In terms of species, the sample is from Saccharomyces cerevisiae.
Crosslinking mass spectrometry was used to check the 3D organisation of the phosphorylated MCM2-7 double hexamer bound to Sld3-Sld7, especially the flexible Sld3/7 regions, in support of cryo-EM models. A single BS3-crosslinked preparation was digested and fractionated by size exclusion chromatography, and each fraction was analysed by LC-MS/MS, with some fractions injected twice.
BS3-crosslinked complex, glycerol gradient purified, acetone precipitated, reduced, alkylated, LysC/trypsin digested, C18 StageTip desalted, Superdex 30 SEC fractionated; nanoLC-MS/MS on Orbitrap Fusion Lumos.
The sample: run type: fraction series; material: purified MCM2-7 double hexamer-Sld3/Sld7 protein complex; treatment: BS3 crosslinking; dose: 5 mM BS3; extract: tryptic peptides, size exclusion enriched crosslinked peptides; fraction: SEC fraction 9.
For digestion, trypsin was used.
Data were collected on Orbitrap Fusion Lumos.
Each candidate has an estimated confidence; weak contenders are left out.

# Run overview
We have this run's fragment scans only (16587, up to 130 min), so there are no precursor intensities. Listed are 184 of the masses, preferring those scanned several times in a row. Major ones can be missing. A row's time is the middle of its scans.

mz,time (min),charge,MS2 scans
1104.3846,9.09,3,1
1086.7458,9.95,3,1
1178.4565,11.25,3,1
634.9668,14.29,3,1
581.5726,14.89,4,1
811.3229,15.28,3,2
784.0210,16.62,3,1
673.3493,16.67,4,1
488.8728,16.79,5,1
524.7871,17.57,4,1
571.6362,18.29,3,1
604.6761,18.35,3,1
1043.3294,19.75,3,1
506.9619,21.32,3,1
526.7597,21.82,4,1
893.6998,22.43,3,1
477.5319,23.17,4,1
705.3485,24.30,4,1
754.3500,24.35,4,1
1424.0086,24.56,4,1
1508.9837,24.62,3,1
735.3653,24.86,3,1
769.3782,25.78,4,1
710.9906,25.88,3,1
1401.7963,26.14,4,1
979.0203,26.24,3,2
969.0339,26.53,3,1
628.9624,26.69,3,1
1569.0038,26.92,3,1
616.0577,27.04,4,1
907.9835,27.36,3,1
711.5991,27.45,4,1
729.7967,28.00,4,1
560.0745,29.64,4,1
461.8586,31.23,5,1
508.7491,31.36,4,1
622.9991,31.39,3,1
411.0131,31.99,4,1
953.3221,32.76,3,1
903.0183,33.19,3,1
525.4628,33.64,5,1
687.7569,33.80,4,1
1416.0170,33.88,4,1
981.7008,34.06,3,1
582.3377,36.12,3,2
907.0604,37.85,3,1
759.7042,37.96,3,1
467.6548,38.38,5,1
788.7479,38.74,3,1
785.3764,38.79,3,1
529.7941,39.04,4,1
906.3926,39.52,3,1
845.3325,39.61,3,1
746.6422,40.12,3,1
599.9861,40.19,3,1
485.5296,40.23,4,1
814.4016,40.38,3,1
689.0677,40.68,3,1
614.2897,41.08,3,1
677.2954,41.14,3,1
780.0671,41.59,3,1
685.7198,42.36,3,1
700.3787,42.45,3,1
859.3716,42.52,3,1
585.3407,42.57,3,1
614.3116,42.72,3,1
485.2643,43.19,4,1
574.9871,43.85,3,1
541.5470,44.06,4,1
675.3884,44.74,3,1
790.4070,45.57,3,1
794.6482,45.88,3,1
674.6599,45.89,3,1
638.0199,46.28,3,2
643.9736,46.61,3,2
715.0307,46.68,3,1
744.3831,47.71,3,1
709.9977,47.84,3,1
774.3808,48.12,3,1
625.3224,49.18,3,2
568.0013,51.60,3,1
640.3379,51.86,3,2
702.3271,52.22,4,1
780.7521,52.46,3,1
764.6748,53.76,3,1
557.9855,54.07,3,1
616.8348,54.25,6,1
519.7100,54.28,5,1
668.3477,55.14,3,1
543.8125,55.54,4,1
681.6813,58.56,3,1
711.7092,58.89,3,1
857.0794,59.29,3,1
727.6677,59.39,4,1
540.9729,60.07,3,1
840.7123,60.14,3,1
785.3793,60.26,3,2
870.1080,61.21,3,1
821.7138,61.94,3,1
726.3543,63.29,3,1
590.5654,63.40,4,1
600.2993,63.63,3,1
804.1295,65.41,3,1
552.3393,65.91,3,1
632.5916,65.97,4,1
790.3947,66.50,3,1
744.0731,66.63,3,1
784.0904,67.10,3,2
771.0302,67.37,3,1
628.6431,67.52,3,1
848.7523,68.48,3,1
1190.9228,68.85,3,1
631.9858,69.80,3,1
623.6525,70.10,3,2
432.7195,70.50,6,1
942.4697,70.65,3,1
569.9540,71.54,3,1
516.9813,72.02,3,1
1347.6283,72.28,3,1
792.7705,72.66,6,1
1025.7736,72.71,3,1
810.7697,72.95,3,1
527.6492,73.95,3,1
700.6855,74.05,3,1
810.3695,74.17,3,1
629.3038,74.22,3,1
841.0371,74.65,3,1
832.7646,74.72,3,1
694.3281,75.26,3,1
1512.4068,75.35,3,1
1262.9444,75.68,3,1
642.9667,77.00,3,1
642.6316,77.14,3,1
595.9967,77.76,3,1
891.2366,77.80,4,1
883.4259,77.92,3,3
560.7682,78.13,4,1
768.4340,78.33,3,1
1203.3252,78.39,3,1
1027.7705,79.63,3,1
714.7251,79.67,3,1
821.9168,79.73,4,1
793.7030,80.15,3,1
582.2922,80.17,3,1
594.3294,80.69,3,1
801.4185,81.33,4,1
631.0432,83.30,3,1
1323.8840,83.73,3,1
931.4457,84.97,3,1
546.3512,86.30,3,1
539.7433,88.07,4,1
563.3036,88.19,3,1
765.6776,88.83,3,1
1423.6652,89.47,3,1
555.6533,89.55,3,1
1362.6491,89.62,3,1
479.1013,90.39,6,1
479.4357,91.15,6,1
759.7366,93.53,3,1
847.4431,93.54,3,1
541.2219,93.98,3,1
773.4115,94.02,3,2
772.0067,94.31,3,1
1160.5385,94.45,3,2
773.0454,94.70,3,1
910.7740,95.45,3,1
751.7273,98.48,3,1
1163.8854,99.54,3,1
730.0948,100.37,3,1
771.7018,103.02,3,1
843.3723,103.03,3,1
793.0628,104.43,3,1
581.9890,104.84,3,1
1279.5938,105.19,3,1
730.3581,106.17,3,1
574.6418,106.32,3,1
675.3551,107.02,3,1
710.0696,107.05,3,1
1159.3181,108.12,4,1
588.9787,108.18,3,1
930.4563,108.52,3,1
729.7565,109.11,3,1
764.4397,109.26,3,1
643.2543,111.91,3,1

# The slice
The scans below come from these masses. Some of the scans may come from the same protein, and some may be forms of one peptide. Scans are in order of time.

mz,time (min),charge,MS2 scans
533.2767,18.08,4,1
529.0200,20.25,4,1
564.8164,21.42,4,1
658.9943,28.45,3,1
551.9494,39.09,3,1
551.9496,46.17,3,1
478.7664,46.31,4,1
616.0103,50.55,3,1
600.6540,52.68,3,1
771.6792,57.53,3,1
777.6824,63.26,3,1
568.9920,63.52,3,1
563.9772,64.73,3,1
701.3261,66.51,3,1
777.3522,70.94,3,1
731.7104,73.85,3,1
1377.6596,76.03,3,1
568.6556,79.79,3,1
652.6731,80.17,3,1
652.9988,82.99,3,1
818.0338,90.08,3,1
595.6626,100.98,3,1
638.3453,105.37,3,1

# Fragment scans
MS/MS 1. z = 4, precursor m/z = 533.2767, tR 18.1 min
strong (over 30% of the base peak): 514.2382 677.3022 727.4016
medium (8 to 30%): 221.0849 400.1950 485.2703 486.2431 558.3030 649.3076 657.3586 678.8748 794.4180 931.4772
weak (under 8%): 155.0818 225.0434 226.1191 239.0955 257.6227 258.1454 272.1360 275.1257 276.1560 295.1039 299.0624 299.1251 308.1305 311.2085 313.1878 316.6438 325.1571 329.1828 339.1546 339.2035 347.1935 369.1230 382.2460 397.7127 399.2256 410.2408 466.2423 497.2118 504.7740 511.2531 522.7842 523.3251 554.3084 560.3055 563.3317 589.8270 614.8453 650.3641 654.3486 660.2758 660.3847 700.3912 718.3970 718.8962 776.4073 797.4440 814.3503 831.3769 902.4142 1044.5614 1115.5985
Rank 1: RDQNYPGAIAIHHPNVAEK (almost certain)
Fragment matches: 276.1560: y2; 347.1935: y3; 560.3055: y5; 657.3586: y6; 329.1828: y6++; 794.4180: y7; 397.7127: y7++; 931.4772: y8; 466.2423: y8++; 1044.5614: y9; 522.7842: y9++; 1115.5985: y10; 558.3030: y10++; 614.8453: y11++; 650.3641: y12++; 678.8748: y13++; 727.4016: y14++; 485.2703: y14+++; 272.1360: b2; 400.1950: b3; 514.2382: b4; 257.6227: b4++; 677.3022: b5; 339.1546: b5++; 831.3769: b7; 902.4142: b8; 258.1454: y2-H2O; 776.4073: y7-H2O; 718.3970: y14-H2O++; 497.2118: b4-NH3; 660.2758: b5-NH3; 814.3503: b7-NH3; 486.2431: a4; 649.3076: a5; 155.0818: int PG; 226.1191: int PGA; 275.1257: int HH; 313.1878: int GAIA; 339.2035: int PGAI; 410.2408: int PGAIA; 511.2531: int PNVAE; 523.3251: int PGAIAI; 718.8962: y14-H2O++ isotope

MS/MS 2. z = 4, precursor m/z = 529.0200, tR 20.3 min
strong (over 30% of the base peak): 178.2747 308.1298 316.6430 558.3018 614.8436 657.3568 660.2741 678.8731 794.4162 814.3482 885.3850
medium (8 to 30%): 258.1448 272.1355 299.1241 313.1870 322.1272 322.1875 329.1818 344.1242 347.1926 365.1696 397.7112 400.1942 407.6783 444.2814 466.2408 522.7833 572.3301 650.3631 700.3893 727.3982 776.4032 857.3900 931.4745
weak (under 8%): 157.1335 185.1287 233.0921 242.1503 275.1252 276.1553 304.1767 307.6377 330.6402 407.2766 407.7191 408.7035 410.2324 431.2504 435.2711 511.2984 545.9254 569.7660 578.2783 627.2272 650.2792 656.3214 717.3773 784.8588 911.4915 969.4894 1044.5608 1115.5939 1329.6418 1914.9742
Relative to scan 1, the neutral mass is about 17.03 Da lighter. Recurring here: that scan's y9, y9++, y10, y10++, y11++, y12++, y13++ and y14++. Moved by the same mass, divided by the ion's charge: scan 1's b5 to 660.2741, b5++ to 330.6402, b7 to 814.3482, b8 to 885.3850.
Rank 1: RDQN[Ammonia-loss]YPGAIAIHHPNVAEK (more likely than not)
Fragment matches: 276.1553: y2; 347.1926: y3; 657.3568: y6; 329.1818: y6++; 794.4162: y7; 397.7112: y7++; 931.4745: y8; 466.2408: y8++; 1044.5608: y9; 522.7833: y9++; 1115.5939: y10; 558.3018: y10++; 614.8436: y11++; 410.2324: y11+++; 650.3631: y12++; 678.8731: y13++; 727.3982: y14++; 272.1355: b2; 400.1942: b3; 660.2741: b5; 330.6402: b5++; 814.3482: b7; 407.6783: b7++; 885.3850: b8; 656.3214: b18+++; 258.1448: y2-H2O; 776.4032: y7-H2O; 322.1272: b5-NH3++; 857.3900: a8; 157.1335: int AI-CO; 185.1287: int AI; 242.1503: int GAI; 275.1252: int HH; 313.1870: int GAIA; 322.1875: int AIH; 435.2711: int IAIH

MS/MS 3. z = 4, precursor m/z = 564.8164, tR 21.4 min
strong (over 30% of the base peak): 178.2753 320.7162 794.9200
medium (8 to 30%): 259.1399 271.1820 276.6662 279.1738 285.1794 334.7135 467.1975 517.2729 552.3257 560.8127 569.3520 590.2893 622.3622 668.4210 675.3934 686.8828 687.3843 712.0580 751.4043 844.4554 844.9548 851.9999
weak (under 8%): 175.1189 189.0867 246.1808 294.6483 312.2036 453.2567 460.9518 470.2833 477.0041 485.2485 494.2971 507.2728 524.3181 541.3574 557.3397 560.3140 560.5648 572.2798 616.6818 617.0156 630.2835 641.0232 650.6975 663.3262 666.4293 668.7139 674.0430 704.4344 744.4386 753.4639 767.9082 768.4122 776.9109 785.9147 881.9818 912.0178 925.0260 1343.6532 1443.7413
Rank 1: KRGQVVSEEQRPGTPLFTVK (highly likely)
Fragment matches: 246.1808: y2; 494.2971: y4; 704.4344: y6; 622.3622: y11++; 686.8828: y12++; 751.4043: y13++; 794.9200: y14++; 844.4554: y15++; 470.2833: b4; 569.3520: b5; 285.1794: b5++; 668.4210: b6; 334.7135: b6++; 507.2728: b9++; 776.9109: b14++; 881.9818: b16++; 785.9147: y14-H2O++; 453.2567: b4-NH3; 552.3257: b5-NH3; 276.6662: b5-NH3++; 767.9082: b14-H2O++; 541.3574: a5; 560.3140: precursor-H2O++++; 560.5648: precursor-NH3++++; 560.8127: precursor-NH3++++ isotope; 687.3843: y12++ isotope; 768.4122: b14-H2O++ isotope; 844.9548: y15++ isotope

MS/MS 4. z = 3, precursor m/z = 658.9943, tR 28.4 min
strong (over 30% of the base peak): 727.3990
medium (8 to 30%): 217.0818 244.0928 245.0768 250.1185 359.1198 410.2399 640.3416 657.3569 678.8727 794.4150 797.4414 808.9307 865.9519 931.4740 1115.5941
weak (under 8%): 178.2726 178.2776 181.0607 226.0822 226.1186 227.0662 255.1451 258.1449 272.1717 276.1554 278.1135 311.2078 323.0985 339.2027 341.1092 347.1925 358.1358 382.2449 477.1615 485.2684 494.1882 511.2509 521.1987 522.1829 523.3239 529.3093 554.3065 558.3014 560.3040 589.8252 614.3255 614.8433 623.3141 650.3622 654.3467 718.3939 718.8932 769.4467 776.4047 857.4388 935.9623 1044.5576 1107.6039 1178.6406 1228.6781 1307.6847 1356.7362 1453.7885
Against scan 1, this peptide measures about 155.12 Da lighter. Recurring here: that scan's y8, y9, y10, y10++, y11++, y12++, y13++ and y14++. Shifted by that mass: that scan's b3 to 245.0768 (b2 here), b4 to 359.1198 (b3 here), b5 to 522.1829 (b4 here).
Rank 1: DQ[Deamidated]NYPGAIAIHHPNVAEK (more likely than not) or DQN[Deamidated]YPGAIAIHHPNVAEK (less likely)
Fragment matches under the best match: 276.1554: y2; 347.1925: y3; 560.3040: y5; 657.3569: y6; 794.4150: y7; 931.4740: y8; 1044.5576: y9; 1115.5941: y10; 558.3014: y10++; 1228.6781: y11; 614.8433: y11++; 650.3622: y12++; 1356.7362: y13; 678.8727: y13++; 1453.7885: y14; 727.3990: y14++; 808.9307: y15++; 865.9519: y16++; 245.0768: b2; 359.1198: b3; 522.1829: b4; 258.1449: y2-H2O; 776.4047: y7-H2O; 718.3939: y14-H2O++; 857.4388: y16-NH3++; 227.0662: b2-H2O; 341.1092: b3-H2O; 217.0818: a2; 494.1882: a4; 226.1186: int PGA; 244.0928: int Q[Deamidated]N; 250.1185: int NY-CO; 278.1135: int NY; 339.2027: int PGAI; 410.2399: int PGAIA; 511.2509: int PNVAE; 523.3239: int PGAIAI; 718.8932: y14-H2O++ isotope

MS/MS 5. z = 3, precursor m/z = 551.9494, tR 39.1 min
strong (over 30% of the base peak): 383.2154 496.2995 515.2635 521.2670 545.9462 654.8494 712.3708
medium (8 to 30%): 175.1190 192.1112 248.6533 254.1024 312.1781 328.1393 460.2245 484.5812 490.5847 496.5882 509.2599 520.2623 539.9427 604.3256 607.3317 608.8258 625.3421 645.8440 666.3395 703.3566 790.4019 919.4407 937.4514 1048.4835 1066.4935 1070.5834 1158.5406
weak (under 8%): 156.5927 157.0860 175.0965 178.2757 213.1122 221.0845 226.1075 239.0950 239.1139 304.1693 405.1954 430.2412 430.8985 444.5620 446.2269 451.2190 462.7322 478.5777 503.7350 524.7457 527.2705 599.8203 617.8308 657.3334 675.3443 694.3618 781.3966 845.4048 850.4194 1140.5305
Rank 1: no reliable match

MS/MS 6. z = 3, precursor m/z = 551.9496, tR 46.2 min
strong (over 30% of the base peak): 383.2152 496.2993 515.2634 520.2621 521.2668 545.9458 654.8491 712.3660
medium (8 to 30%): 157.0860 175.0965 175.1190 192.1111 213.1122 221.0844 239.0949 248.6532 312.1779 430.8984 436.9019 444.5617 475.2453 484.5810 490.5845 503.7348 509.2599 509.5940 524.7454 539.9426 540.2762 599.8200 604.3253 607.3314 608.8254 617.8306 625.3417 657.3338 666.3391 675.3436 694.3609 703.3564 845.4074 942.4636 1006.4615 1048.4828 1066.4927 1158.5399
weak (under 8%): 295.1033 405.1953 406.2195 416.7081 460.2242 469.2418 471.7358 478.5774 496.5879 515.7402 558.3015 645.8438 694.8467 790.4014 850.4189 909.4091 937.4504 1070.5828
Rank 1: AAKY[Phospho]AIKDSIEAHR isolated at M+1 (less likely) or AAKYAIKDS[Phospho]IEAHR isolated at M+1 (less likely)
Fragment matches under the best match: 175.1190: y1; 312.1779: y2; 383.2152: y3; 192.1111: y3++; 625.3417: y5; 607.3314: y5-H2O; 694.3609: y6-H2O; 469.2418: y8-H2O++

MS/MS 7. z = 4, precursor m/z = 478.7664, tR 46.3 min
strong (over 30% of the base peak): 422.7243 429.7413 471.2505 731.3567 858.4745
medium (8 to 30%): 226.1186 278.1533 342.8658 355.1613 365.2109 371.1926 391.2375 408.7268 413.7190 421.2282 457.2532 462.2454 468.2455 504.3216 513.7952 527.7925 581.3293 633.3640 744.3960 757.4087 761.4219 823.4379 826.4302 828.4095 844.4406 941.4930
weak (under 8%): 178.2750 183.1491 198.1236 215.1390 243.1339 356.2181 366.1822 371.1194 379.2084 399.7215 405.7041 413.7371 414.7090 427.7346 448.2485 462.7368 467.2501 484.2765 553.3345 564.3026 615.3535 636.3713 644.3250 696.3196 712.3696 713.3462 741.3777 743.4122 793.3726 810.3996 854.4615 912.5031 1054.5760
Rank 1: KKEEEISPIPQELLMK (almost certain)
Fragment matches: 278.1533: y2; 391.2375: y3; 504.3216: y4; 633.3640: y5; 761.4219: y6; 858.4745: y7; 429.7413: y7++; 644.3250: b5; 757.4087: b6; 379.2084: b6++; 844.4406: b7; 422.7243: b7++; 941.4930: b8; 471.2505: b8++; 1054.5760: b9; 527.7925: b9++; 615.3535: y5-H2O; 743.4122: y6-H2O; 744.3960: y6-NH3; 421.2282: y7-NH3++; 826.4302: b7-H2O; 413.7190: b7-H2O++; 462.2454: b8-H2O++; 462.7368: b8-NH3++; 198.1236: int PQ-CO; 215.1390: int EI-CO; 226.1186: int PQ; 243.1339: int EI; 355.1613: int PQE; 356.2181: int ELL; 371.1926: int QEL; 468.2455: int IPQE; 484.2765: int QELL; 581.3293: int PQELL; 712.3696: int PQELLM

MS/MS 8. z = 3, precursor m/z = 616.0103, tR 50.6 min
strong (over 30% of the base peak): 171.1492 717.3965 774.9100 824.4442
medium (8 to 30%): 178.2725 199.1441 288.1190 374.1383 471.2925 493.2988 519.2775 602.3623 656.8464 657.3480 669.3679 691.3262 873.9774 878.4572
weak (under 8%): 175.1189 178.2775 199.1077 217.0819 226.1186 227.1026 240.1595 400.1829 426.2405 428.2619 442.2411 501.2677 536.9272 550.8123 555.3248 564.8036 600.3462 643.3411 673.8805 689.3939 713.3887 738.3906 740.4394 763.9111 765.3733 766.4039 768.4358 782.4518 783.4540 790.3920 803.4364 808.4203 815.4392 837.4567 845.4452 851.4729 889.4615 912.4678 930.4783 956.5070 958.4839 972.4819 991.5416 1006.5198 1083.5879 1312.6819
Rank 1: VVVDSFVDAQK[Acetyl]VSVRR (more likely than not)
Fragment matches: 175.1189: y1; 493.2988: y8++; 550.8123: y9++; 600.3462: y10++; 673.8805: y11++; 717.3965: y12++; 774.9100: y13++; 824.4442: y14++; 873.9774: y15++; 199.1441: b2; 1083.5879: y9-NH3; 766.4039: y13-NH3++; 815.4392: y14-H2O++; 1312.6819: b12-NH3; 656.8464: b12-NH3++; 171.1492: a2; 657.3480: b12-NH3++ isotope

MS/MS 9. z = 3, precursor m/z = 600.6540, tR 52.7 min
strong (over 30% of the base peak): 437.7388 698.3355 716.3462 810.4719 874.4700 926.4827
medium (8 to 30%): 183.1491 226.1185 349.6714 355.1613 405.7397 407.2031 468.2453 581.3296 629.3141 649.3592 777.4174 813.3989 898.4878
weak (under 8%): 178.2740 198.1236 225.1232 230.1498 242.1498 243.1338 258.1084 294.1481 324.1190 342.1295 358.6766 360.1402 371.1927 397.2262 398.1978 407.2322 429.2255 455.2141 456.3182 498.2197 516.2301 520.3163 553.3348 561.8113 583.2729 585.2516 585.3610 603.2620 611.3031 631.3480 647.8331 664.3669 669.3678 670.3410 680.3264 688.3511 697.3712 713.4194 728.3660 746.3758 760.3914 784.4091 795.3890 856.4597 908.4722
Rank 1: KEEEISPIPQELLM[Oxidation]K (almost certain)
Fragment matches: 294.1481: y2; 407.2322: y3; 520.3163: y4; 649.3592: y5; 777.4174: y6; 874.4700: y7; 437.7388: y7++; 516.2301: b4; 629.3141: b5; 716.3462: b6; 358.6766: b6++; 813.3989: b7; 407.2031: b7++; 926.4827: b8; 697.3712: b12++; 456.3182: y4-CH4SO; 585.3610: y5-CH4SO; 631.3480: y5-H2O; 713.4194: y6-CH4SO; 760.3914: y6-NH3; 810.4719: y7-CH4SO; 856.4597: y7-H2O; 405.7397: y7-CH4SO++; 429.2255: y7-NH3++; 498.2197: b4-H2O; 611.3031: b5-H2O; 698.3355: b6-H2O; 349.6714: b6-H2O++; 795.3890: b7-H2O; 398.1978: b7-H2O++; 908.4722: b8-H2O; 230.1498: a2; 688.3511: a6; 898.4878: a8; 198.1236: int PQ-CO; 225.1232: int EI-H2O; 226.1185: int PQ; 243.1338: int EI; 258.1084: int QE; 355.1613: int PQE; 371.1927: int QEL; 468.2453: int IPQE; 581.3296: int PQELL; 728.3660: int PQELLM[Oxidation]

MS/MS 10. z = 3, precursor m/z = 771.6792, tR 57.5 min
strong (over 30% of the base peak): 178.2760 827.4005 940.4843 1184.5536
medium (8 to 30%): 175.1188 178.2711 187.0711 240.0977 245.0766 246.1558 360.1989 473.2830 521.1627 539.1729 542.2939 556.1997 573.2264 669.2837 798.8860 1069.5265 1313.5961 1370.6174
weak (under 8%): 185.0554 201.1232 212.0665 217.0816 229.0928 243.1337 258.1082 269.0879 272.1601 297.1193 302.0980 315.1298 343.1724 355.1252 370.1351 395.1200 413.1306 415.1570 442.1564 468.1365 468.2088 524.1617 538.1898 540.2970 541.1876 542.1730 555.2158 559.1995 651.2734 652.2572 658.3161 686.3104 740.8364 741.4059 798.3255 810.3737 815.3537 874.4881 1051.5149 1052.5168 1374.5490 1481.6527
Rank 1: NNGESAIEQGEDEIN[Ammonia-loss]EQLNAR (about even) or NNGESAIEQGEDEINEQ[Ammonia-loss]LNAR (less likely)
Fragment matches under the best match: 175.1188: y1; 246.1558: y2; 360.1989: y3; 473.2830: y4; 827.4005: y7; 940.4843: y8; 1069.5265: y9; 1184.5536: y10; 1313.5961: y11; 1370.6174: y12; 229.0928: b2; 415.1570: b4; 573.2264: b6; 686.3104: b7; 815.3537: b8; 343.1724: y3-NH3; 810.3737: y7-NH3; 1051.5149: y9-H2O; 1481.6527: y13-NH3; 740.8364: y13-H2O++; 212.0665: b2-NH3; 269.0879: b3-NH3; 555.2158: b6-H2O; 556.1997: b6-NH3; 669.2837: b7-NH3; 798.3255: b8-NH3; 658.3161: a7; 187.0711: int GE; 217.0816: int ES; 240.0977: int EQ-H2O; 243.1337: int IE; 245.0766: int ED; 258.1082: int EQ; 272.1601: int SAI; 297.1193: int EQG-H2O; 302.0980: int GED; 315.1298: int EQG; 355.1252: int N[Ammonia-loss]EQ; 468.2088: int IN[Ammonia-loss]EQ; 1052.5168: y9-H2O isotope

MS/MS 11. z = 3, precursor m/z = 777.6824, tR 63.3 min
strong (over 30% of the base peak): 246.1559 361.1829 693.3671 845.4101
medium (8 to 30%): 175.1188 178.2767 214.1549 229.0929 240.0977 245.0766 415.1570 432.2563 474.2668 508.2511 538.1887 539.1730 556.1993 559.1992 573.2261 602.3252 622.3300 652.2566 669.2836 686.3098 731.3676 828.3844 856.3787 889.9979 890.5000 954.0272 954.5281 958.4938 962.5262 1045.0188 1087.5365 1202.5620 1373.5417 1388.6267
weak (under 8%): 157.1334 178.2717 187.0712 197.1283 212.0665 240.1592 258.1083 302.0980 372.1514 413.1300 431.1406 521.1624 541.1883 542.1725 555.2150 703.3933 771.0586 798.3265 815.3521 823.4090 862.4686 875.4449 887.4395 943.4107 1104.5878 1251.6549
Rank 1: NNGESAIEQGEDEINEQLN[Deamidated]AR (almost certain)
Fragment matches: 175.1188: y1; 246.1559: y2; 361.1829: y3; 474.2668: y4; 602.3252: y5; 731.3676: y6; 845.4101: y7; 958.4938: y8; 1087.5365: y9; 1202.5620: y10; 1388.6267: y12; 229.0929: b2; 415.1570: b4; 573.2261: b6; 686.3098: b7; 815.3521: b8; 943.4107: b9; 1373.5417: b13; 828.3844: y7-NH3; 212.0665: b2-NH3; 555.2150: b6-H2O; 556.1993: b6-NH3; 669.2836: b7-NH3; 798.3265: b8-NH3; 187.0712: int GE; 240.0977: int EQ-H2O; 245.0766: int ED; 258.1083: int EQ; 302.0980: int GED; 372.1514: int NEQ; 431.1406: int GEDE

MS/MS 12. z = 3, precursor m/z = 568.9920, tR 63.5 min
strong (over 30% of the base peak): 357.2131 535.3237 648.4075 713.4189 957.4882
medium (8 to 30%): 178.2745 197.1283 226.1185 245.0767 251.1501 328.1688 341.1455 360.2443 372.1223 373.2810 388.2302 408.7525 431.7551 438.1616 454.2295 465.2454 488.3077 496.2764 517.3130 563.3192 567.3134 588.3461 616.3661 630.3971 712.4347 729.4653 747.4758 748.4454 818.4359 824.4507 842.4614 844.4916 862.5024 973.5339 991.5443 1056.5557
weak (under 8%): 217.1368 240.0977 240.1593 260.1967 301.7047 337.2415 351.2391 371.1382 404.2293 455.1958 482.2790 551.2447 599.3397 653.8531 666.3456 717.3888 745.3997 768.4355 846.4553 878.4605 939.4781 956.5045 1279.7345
Rank 1: FKSHTDQLVLIFAGK isolated at M+1 (less likely)
Fragment matches: 535.3237: y5; 648.4075: y6; 747.4758: y7; 1056.5557: b9; 404.2293: y4-H2O

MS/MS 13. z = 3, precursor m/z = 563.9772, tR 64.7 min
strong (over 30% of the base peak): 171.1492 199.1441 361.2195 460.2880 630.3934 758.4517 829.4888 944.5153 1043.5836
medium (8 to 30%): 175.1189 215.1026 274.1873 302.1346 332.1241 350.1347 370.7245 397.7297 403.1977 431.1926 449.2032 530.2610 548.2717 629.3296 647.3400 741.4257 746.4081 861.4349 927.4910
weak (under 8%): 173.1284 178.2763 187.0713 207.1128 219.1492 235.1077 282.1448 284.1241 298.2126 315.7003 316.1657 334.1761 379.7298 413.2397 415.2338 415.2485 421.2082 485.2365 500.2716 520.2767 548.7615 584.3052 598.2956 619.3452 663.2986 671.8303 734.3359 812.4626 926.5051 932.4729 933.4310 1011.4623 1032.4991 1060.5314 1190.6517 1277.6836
Rank 1: VVVDSFVDAQK[Acetyl]VSVR (highly likely)
Fragment matches: 175.1189: y1; 274.1873: y2; 361.2195: y3; 460.2880: y4; 630.3934: y5; 315.7003: y5++; 758.4517: y6; 379.7298: y6++; 829.4888: y7; 415.2485: y7++; 944.5153: y8; 1043.5836: y9; 1190.6517: y10; 1277.6836: y11; 199.1441: b2; 298.2126: b3; 413.2397: b4; 500.2716: b5; 647.3400: b6; 746.4081: b7; 861.4349: b8; 932.4729: b9; 1060.5314: b10; 741.4257: y6-NH3; 370.7245: y6-H2O++; 812.4626: y7-NH3; 926.5051: y8-H2O; 927.4910: y8-NH3; 629.3296: b6-H2O; 171.1492: a2; 619.3452: a6; 187.0713: int DA; 207.1128: int SF-CO; 215.1026: int VD; 235.1077: int SF; 284.1241: int VDS-H2O; 302.1346: int VDS; 316.1657: int SFV-H2O; 332.1241: int DSF-H2O; 334.1761: int SFV; 350.1347: int DSF; 449.2032: int VDSF; 485.2365: int DAQK[Acetyl]

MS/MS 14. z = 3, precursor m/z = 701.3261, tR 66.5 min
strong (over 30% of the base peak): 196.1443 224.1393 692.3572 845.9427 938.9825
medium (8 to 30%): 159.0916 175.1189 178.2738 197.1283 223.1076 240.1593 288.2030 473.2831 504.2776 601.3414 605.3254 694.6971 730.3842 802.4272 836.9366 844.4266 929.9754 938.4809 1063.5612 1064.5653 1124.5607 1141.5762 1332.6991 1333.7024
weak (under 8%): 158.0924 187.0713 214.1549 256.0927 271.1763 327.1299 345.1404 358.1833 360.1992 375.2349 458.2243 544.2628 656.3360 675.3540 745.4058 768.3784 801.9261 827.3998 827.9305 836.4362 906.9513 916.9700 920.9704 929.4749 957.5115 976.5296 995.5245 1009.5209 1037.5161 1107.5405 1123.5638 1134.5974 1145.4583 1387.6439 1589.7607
Rank 1: GESAIEQGEDEINEQLNAR (almost certain)
Fragment matches: 175.1189: y1; 360.1992: y3; 473.2831: y4; 601.3414: y5; 730.3842: y6; 844.4266: y7; 957.5115: y8; 1387.6439: y12; 187.0713: b2; 345.1404: b4; 458.2243: b5; 1145.4583: b11; 158.0924: y1-NH3; 827.3998: y7-NH3; 256.0927: b3-H2O; 327.1299: b4-H2O

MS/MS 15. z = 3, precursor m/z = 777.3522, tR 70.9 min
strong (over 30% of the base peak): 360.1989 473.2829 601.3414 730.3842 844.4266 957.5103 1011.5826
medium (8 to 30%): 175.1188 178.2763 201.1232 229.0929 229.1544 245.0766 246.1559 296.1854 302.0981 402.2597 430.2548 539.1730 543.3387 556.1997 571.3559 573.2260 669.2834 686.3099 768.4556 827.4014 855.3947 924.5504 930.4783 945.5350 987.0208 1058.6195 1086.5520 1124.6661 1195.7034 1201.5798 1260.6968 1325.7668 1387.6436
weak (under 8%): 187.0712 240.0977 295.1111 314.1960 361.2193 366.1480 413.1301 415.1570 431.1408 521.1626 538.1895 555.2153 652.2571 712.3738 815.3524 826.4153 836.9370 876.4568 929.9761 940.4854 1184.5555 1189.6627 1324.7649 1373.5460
Compared with scan 11, the neutral mass is about 0.99 Da lighter. Shared peaks include scan 11's b2, b4, b6, b7, b8, b13, y1 and y2. Moved by the same mass: scan 11's y3 to 360.1989, y4 to 473.2829, y5 to 601.3414, y6 to 730.3842, y7 to 844.4266.
Rank 1: NNGESAIEQGEDEINEQLNAR (almost certain)
Fragment matches: 175.1188: y1; 246.1559: y2; 360.1989: y3; 473.2829: y4; 601.3414: y5; 730.3842: y6; 844.4266: y7; 957.5103: y8; 1086.5520: y9; 1201.5798: y10; 1387.6436: y12; 229.0929: b2; 415.1570: b4; 573.2260: b6; 686.3099: b7; 815.3524: b8; 1373.5460: b13; 712.3738: y6-H2O; 826.4153: y7-H2O; 827.4014: y7-NH3; 940.4854: y8-NH3; 1184.5555: y10-NH3; 555.2153: b6-H2O; 556.1997: b6-NH3; 669.2834: b7-NH3; 187.0712: int GE; 245.0766: int ED; 302.0981: int GED; 431.1408: int GEDE

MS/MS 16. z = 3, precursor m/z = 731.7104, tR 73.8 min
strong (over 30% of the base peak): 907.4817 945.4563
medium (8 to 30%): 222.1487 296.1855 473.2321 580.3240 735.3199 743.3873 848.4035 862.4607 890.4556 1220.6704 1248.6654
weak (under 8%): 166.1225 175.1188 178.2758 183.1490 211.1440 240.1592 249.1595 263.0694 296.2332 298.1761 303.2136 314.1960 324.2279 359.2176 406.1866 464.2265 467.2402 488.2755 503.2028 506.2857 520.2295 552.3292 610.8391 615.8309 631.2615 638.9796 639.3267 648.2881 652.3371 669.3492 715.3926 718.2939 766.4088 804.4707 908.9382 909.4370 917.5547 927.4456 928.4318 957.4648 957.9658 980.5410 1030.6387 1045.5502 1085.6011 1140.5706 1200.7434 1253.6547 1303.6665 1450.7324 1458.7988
Rank 1: no peptide assigned

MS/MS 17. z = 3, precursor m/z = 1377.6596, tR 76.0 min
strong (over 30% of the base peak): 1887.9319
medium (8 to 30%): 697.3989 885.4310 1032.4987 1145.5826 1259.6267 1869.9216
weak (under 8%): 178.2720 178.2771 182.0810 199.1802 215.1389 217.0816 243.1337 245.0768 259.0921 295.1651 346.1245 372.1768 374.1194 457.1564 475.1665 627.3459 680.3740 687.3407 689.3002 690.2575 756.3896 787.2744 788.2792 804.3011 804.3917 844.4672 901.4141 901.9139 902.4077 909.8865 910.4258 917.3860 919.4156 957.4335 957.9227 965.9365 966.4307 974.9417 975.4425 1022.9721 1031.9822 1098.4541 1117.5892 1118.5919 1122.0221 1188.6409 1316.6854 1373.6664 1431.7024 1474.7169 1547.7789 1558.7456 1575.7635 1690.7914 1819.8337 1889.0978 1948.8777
Rank 1: unassigned

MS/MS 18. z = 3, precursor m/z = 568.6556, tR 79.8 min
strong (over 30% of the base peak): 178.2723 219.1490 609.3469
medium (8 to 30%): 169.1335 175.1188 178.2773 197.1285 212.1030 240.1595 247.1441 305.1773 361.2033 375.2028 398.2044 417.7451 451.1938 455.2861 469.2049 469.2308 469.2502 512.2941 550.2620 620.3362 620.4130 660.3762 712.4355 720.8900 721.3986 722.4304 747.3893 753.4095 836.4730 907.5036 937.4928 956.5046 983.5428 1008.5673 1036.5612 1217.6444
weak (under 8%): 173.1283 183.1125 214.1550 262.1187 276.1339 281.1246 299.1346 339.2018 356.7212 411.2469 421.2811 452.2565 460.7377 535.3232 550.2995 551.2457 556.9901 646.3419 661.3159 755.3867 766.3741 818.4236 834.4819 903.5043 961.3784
Rank 1: unknown

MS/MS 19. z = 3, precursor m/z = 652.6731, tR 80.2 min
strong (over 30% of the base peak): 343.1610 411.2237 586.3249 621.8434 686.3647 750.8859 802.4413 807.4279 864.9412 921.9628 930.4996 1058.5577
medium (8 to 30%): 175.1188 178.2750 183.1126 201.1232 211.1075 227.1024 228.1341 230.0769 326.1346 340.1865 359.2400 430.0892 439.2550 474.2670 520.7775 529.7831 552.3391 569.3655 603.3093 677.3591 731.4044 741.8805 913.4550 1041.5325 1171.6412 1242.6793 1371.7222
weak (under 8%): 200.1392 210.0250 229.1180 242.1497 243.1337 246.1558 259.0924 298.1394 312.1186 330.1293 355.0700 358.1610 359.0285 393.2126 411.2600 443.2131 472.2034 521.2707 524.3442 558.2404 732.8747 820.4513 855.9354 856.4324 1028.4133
Rank 1: LNDLEEALQQAKEDLAR (almost certain)
Fragment matches: 175.1188: y1; 246.1558: y2; 359.2400: y3; 474.2670: y4; 603.3093: y5; 731.4044: y6; 802.4413: y7; 930.4996: y8; 1058.5577: y9; 529.7831: y9++; 1171.6412: y10; 586.3249: y10++; 1242.6793: y11; 621.8434: y11++; 1371.7222: y12; 686.3647: y12++; 750.8859: y13++; 807.4279: y14++; 864.9412: y15++; 921.9628: y16++; 228.1341: b2; 343.1610: b3; 677.3591: b12++; 741.8805: b13++; 855.9354: b15++; 393.2126: y7-NH3++; 1041.5325: y9-NH3; 520.7775: y9-H2O++; 521.2707: y9-NH3++; 856.4324: y15-NH3++; 913.4550: y16-NH3++; 211.1075: b2-NH3; 326.1346: b3-NH3; 732.8747: b13-H2O++; 200.1392: a2; 201.1232: int DL-CO; 229.1180: int DL; 230.0769: int ND; 242.1497: int LQ; 243.1337: int LE; 259.0924: int EE; 312.1186: int EEA-H2O; 330.1293: int EEA; 358.1610: int DLE; 443.2131: int LEEA; 472.2034: int NDLE

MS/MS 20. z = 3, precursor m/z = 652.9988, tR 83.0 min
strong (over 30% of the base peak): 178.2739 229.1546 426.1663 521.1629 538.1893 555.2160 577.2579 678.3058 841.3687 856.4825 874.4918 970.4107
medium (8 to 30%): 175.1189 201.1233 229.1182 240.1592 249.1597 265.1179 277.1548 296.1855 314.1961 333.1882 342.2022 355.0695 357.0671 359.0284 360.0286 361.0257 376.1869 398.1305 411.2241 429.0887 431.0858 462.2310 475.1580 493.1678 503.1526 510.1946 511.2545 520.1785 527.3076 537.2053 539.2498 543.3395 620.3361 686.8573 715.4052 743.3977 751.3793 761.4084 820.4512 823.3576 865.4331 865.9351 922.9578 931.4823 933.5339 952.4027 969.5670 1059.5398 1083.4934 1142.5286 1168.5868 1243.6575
Relative to scan 19, this peptide measures about 0.98 Da heavier. Shared peaks include that scan's y1. Moved by the same mass, divided by the ion's charge: scan 19's y8 to 931.4823, y9 to 1059.5398, y11 to 1243.6575, y12++ to 686.8573, y13++ to 751.3793.
Rank 1: LNDLEEALQQ[Deamidated]AKEDLAR (more likely than not)
Fragment matches: 175.1189: y1; 931.4823: y8; 1059.5398: y9; 1243.6575: y11; 686.8573: y12++; 751.3793: y13++; 865.4331: y15++; 865.9351: y15++ isotope

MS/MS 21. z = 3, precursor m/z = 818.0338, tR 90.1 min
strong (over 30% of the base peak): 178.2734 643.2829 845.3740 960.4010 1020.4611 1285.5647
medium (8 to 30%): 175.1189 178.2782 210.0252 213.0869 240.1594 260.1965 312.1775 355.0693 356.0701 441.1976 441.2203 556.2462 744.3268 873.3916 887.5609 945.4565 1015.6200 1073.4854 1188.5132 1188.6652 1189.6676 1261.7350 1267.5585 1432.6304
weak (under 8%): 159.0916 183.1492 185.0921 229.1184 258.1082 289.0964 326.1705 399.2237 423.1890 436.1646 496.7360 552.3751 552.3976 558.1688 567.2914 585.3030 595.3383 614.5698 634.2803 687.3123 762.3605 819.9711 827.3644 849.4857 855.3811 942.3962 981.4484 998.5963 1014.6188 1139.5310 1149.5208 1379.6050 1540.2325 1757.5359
Rank 1: WPSLTC[Carbamidomethyl]QFFPDLDTTSDEHR (almost certain)
Fragment matches: 175.1189: y1; 312.1775: y2; 441.2203: y3; 556.2462: y4; 643.2829: y5; 744.3268: y6; 845.3740: y7; 423.1890: y7++; 960.4010: y8; 1073.4854: y9; 1188.5132: y10; 1285.5647: y11; 1432.6304: y12; 585.3030: b5; 873.3916: b7; 1020.4611: b8; 1379.6050: b11; 827.3644: y7-H2O; 942.3962: y8-H2O; 1267.5585: y11-H2O; 634.2803: y11-H2O++; 567.2914: b5-H2O; 855.3811: b7-H2O; 1149.5208: b9-H2O; 185.0921: int PS; 213.0869: int PD; 229.1184: int DL; 289.0964: int C[Carbamidomethyl]Q; 326.1705: int PDL; 399.2237: int PSLT; 436.1646: int C[Carbamidomethyl]QF; 441.1976: int PDLD; 687.3123: int PSLTC[Carbamidomethyl]Q; 159.0916: W immonium

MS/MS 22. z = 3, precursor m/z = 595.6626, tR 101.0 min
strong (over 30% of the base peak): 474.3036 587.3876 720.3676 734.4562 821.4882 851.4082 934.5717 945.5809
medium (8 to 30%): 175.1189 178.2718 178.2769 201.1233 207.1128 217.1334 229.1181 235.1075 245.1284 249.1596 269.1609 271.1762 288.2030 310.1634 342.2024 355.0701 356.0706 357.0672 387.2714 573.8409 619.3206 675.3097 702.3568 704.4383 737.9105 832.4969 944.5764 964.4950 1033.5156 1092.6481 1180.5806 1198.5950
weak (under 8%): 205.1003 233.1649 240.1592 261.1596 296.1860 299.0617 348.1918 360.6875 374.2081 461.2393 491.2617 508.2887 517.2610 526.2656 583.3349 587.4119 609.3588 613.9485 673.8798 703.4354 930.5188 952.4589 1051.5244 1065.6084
Rank 1: KNTFQTMLSFLSVIR (almost certain)
Fragment matches: 175.1189: y1; 288.2030: y2; 387.2714: y3; 474.3036: y4; 587.3876: y5; 734.4562: y6; 821.4882: y7; 934.5717: y8; 1065.6084: y9; 491.2617: b4; 619.3206: b5; 310.1634: b5++; 720.3676: b6; 360.6875: b6++; 851.4082: b7; 964.4950: b8; 1051.5244: b9; 526.2656: b9++; 1198.5950: b10; 271.1762: y2-NH3; 702.3568: b6-H2O; 1033.5156: b9-H2O; 517.2610: b9-H2O++; 1180.5806: b10-H2O; 201.1233: int LS; 207.1128: int SF-CO; 233.1649: int FL-CO; 235.1075: int SF; 261.1596: int FL; 348.1918: int LSF

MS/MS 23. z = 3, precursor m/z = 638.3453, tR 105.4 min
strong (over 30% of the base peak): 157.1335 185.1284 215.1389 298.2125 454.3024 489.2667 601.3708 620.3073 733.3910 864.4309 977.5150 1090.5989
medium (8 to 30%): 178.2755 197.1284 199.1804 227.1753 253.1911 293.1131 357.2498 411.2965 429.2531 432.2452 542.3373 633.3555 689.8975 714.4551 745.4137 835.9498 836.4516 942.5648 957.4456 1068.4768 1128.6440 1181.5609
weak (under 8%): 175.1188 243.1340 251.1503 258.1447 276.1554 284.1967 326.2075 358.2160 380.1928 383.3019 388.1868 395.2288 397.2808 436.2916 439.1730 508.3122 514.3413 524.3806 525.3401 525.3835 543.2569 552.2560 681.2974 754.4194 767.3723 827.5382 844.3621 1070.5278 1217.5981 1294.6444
Rank 1: ELYELHWDLIFPPIK (almost certain)
Fragment matches: 357.2498: y3; 454.3024: y4; 601.3708: y5; 714.4551: y6; 827.5382: y7; 942.5648: y8; 1128.6440: y9; 633.3555: y10++; 689.8975: y11++; 754.4194: y12++; 835.9498: y13++; 243.1340: b2; 436.2916: y4-H2O; 745.4137: y12-H2O++; 388.1868: b3-H2O; 767.3723: b6-H2O; 1068.4768: b8-H2O; 1181.5609: b9-H2O; 1294.6444: b10-H2O; 215.1389: a2; 380.1928: int ELH; 439.1730: int HWD; 543.2569: int YELH; 552.2560: int LHWD; 836.4516: y13++ isotope

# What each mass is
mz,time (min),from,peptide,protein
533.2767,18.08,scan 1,RDQNYPGAIAIHHPNVAEK,"Protease 1 (P15636) of Achromobacter lyticus, a contaminant"
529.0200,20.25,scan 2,RDQN[Ammonia-loss]YPGAIAIHHPNVAEK (uncertain),"Protease 1 (P15636) of Achromobacter lyticus, a contaminant, if the peptide is right"
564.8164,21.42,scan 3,KRGQVVSEEQRPGTPLFTVK,EFT1
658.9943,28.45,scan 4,DQ[Deamidated]NYPGAIAIHHPNVAEK (site uncertain),"Protease 1 (P15636) of Achromobacter lyticus, a contaminant"
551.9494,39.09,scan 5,unknown,-
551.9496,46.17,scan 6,AAKY[Phospho]AIKDSIEAHR isolated at M+1 (only a guess),"CDC48, if the peptide is right"
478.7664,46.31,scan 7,KKEEEISPIPQELLMK,MCM2
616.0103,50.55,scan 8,VVVDSFVDAQK[Acetyl]VSVRR (uncertain),"MCM2, if the peptide is right"
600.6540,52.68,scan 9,KEEEISPIPQELLM[Oxidation]K,MCM2
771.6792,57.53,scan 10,NNGESAIEQGEDEIN[Ammonia-loss]EQLNAR (uncertain),"MCM2, if the peptide is right"
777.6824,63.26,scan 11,NNGESAIEQGEDEINEQLN[Deamidated]AR,MCM2
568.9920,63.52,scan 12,FKSHTDQLVLIFAGK isolated at M+1 (only a guess),-
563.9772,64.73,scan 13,VVVDSFVDAQK[Acetyl]VSVR,MCM2
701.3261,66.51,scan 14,GESAIEQGEDEINEQLNAR,MCM2
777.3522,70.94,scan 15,NNGESAIEQGEDEINEQLNAR,MCM2
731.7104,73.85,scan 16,unknown,-
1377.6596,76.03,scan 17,unknown,-
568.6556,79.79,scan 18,unknown,-
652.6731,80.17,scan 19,LNDLEEALQQAKEDLAR,-
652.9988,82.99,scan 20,LNDLEEALQQ[Deamidated]AKEDLAR (uncertain),-
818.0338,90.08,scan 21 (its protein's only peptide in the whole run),WPSLTC[Carbamidomethyl]QFFPDLDTTSDEHR,MSI1 (rests on one peptide)
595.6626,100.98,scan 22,KNTFQTMLSFLSVIR,ORC2
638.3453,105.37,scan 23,ELYELHWDLIFPPIK,TOM1

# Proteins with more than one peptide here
- Scans 1 and 4: 2 peptides of Protease 1 (P15636, Achromobacter lyticus), a common contaminant. These scans cover residues 342-360 of its 653 residues. Scan 2 may belong here too.
- Scans 7, 9, 11, 13, 14 and 15: 5 peptides of DNA replication licensing factor MCM2 (MCM2, P29469). These scans cover residues 721-741, 750-765 and 840-854 of its 868 residues. Scans 8 and 10 may belong here too.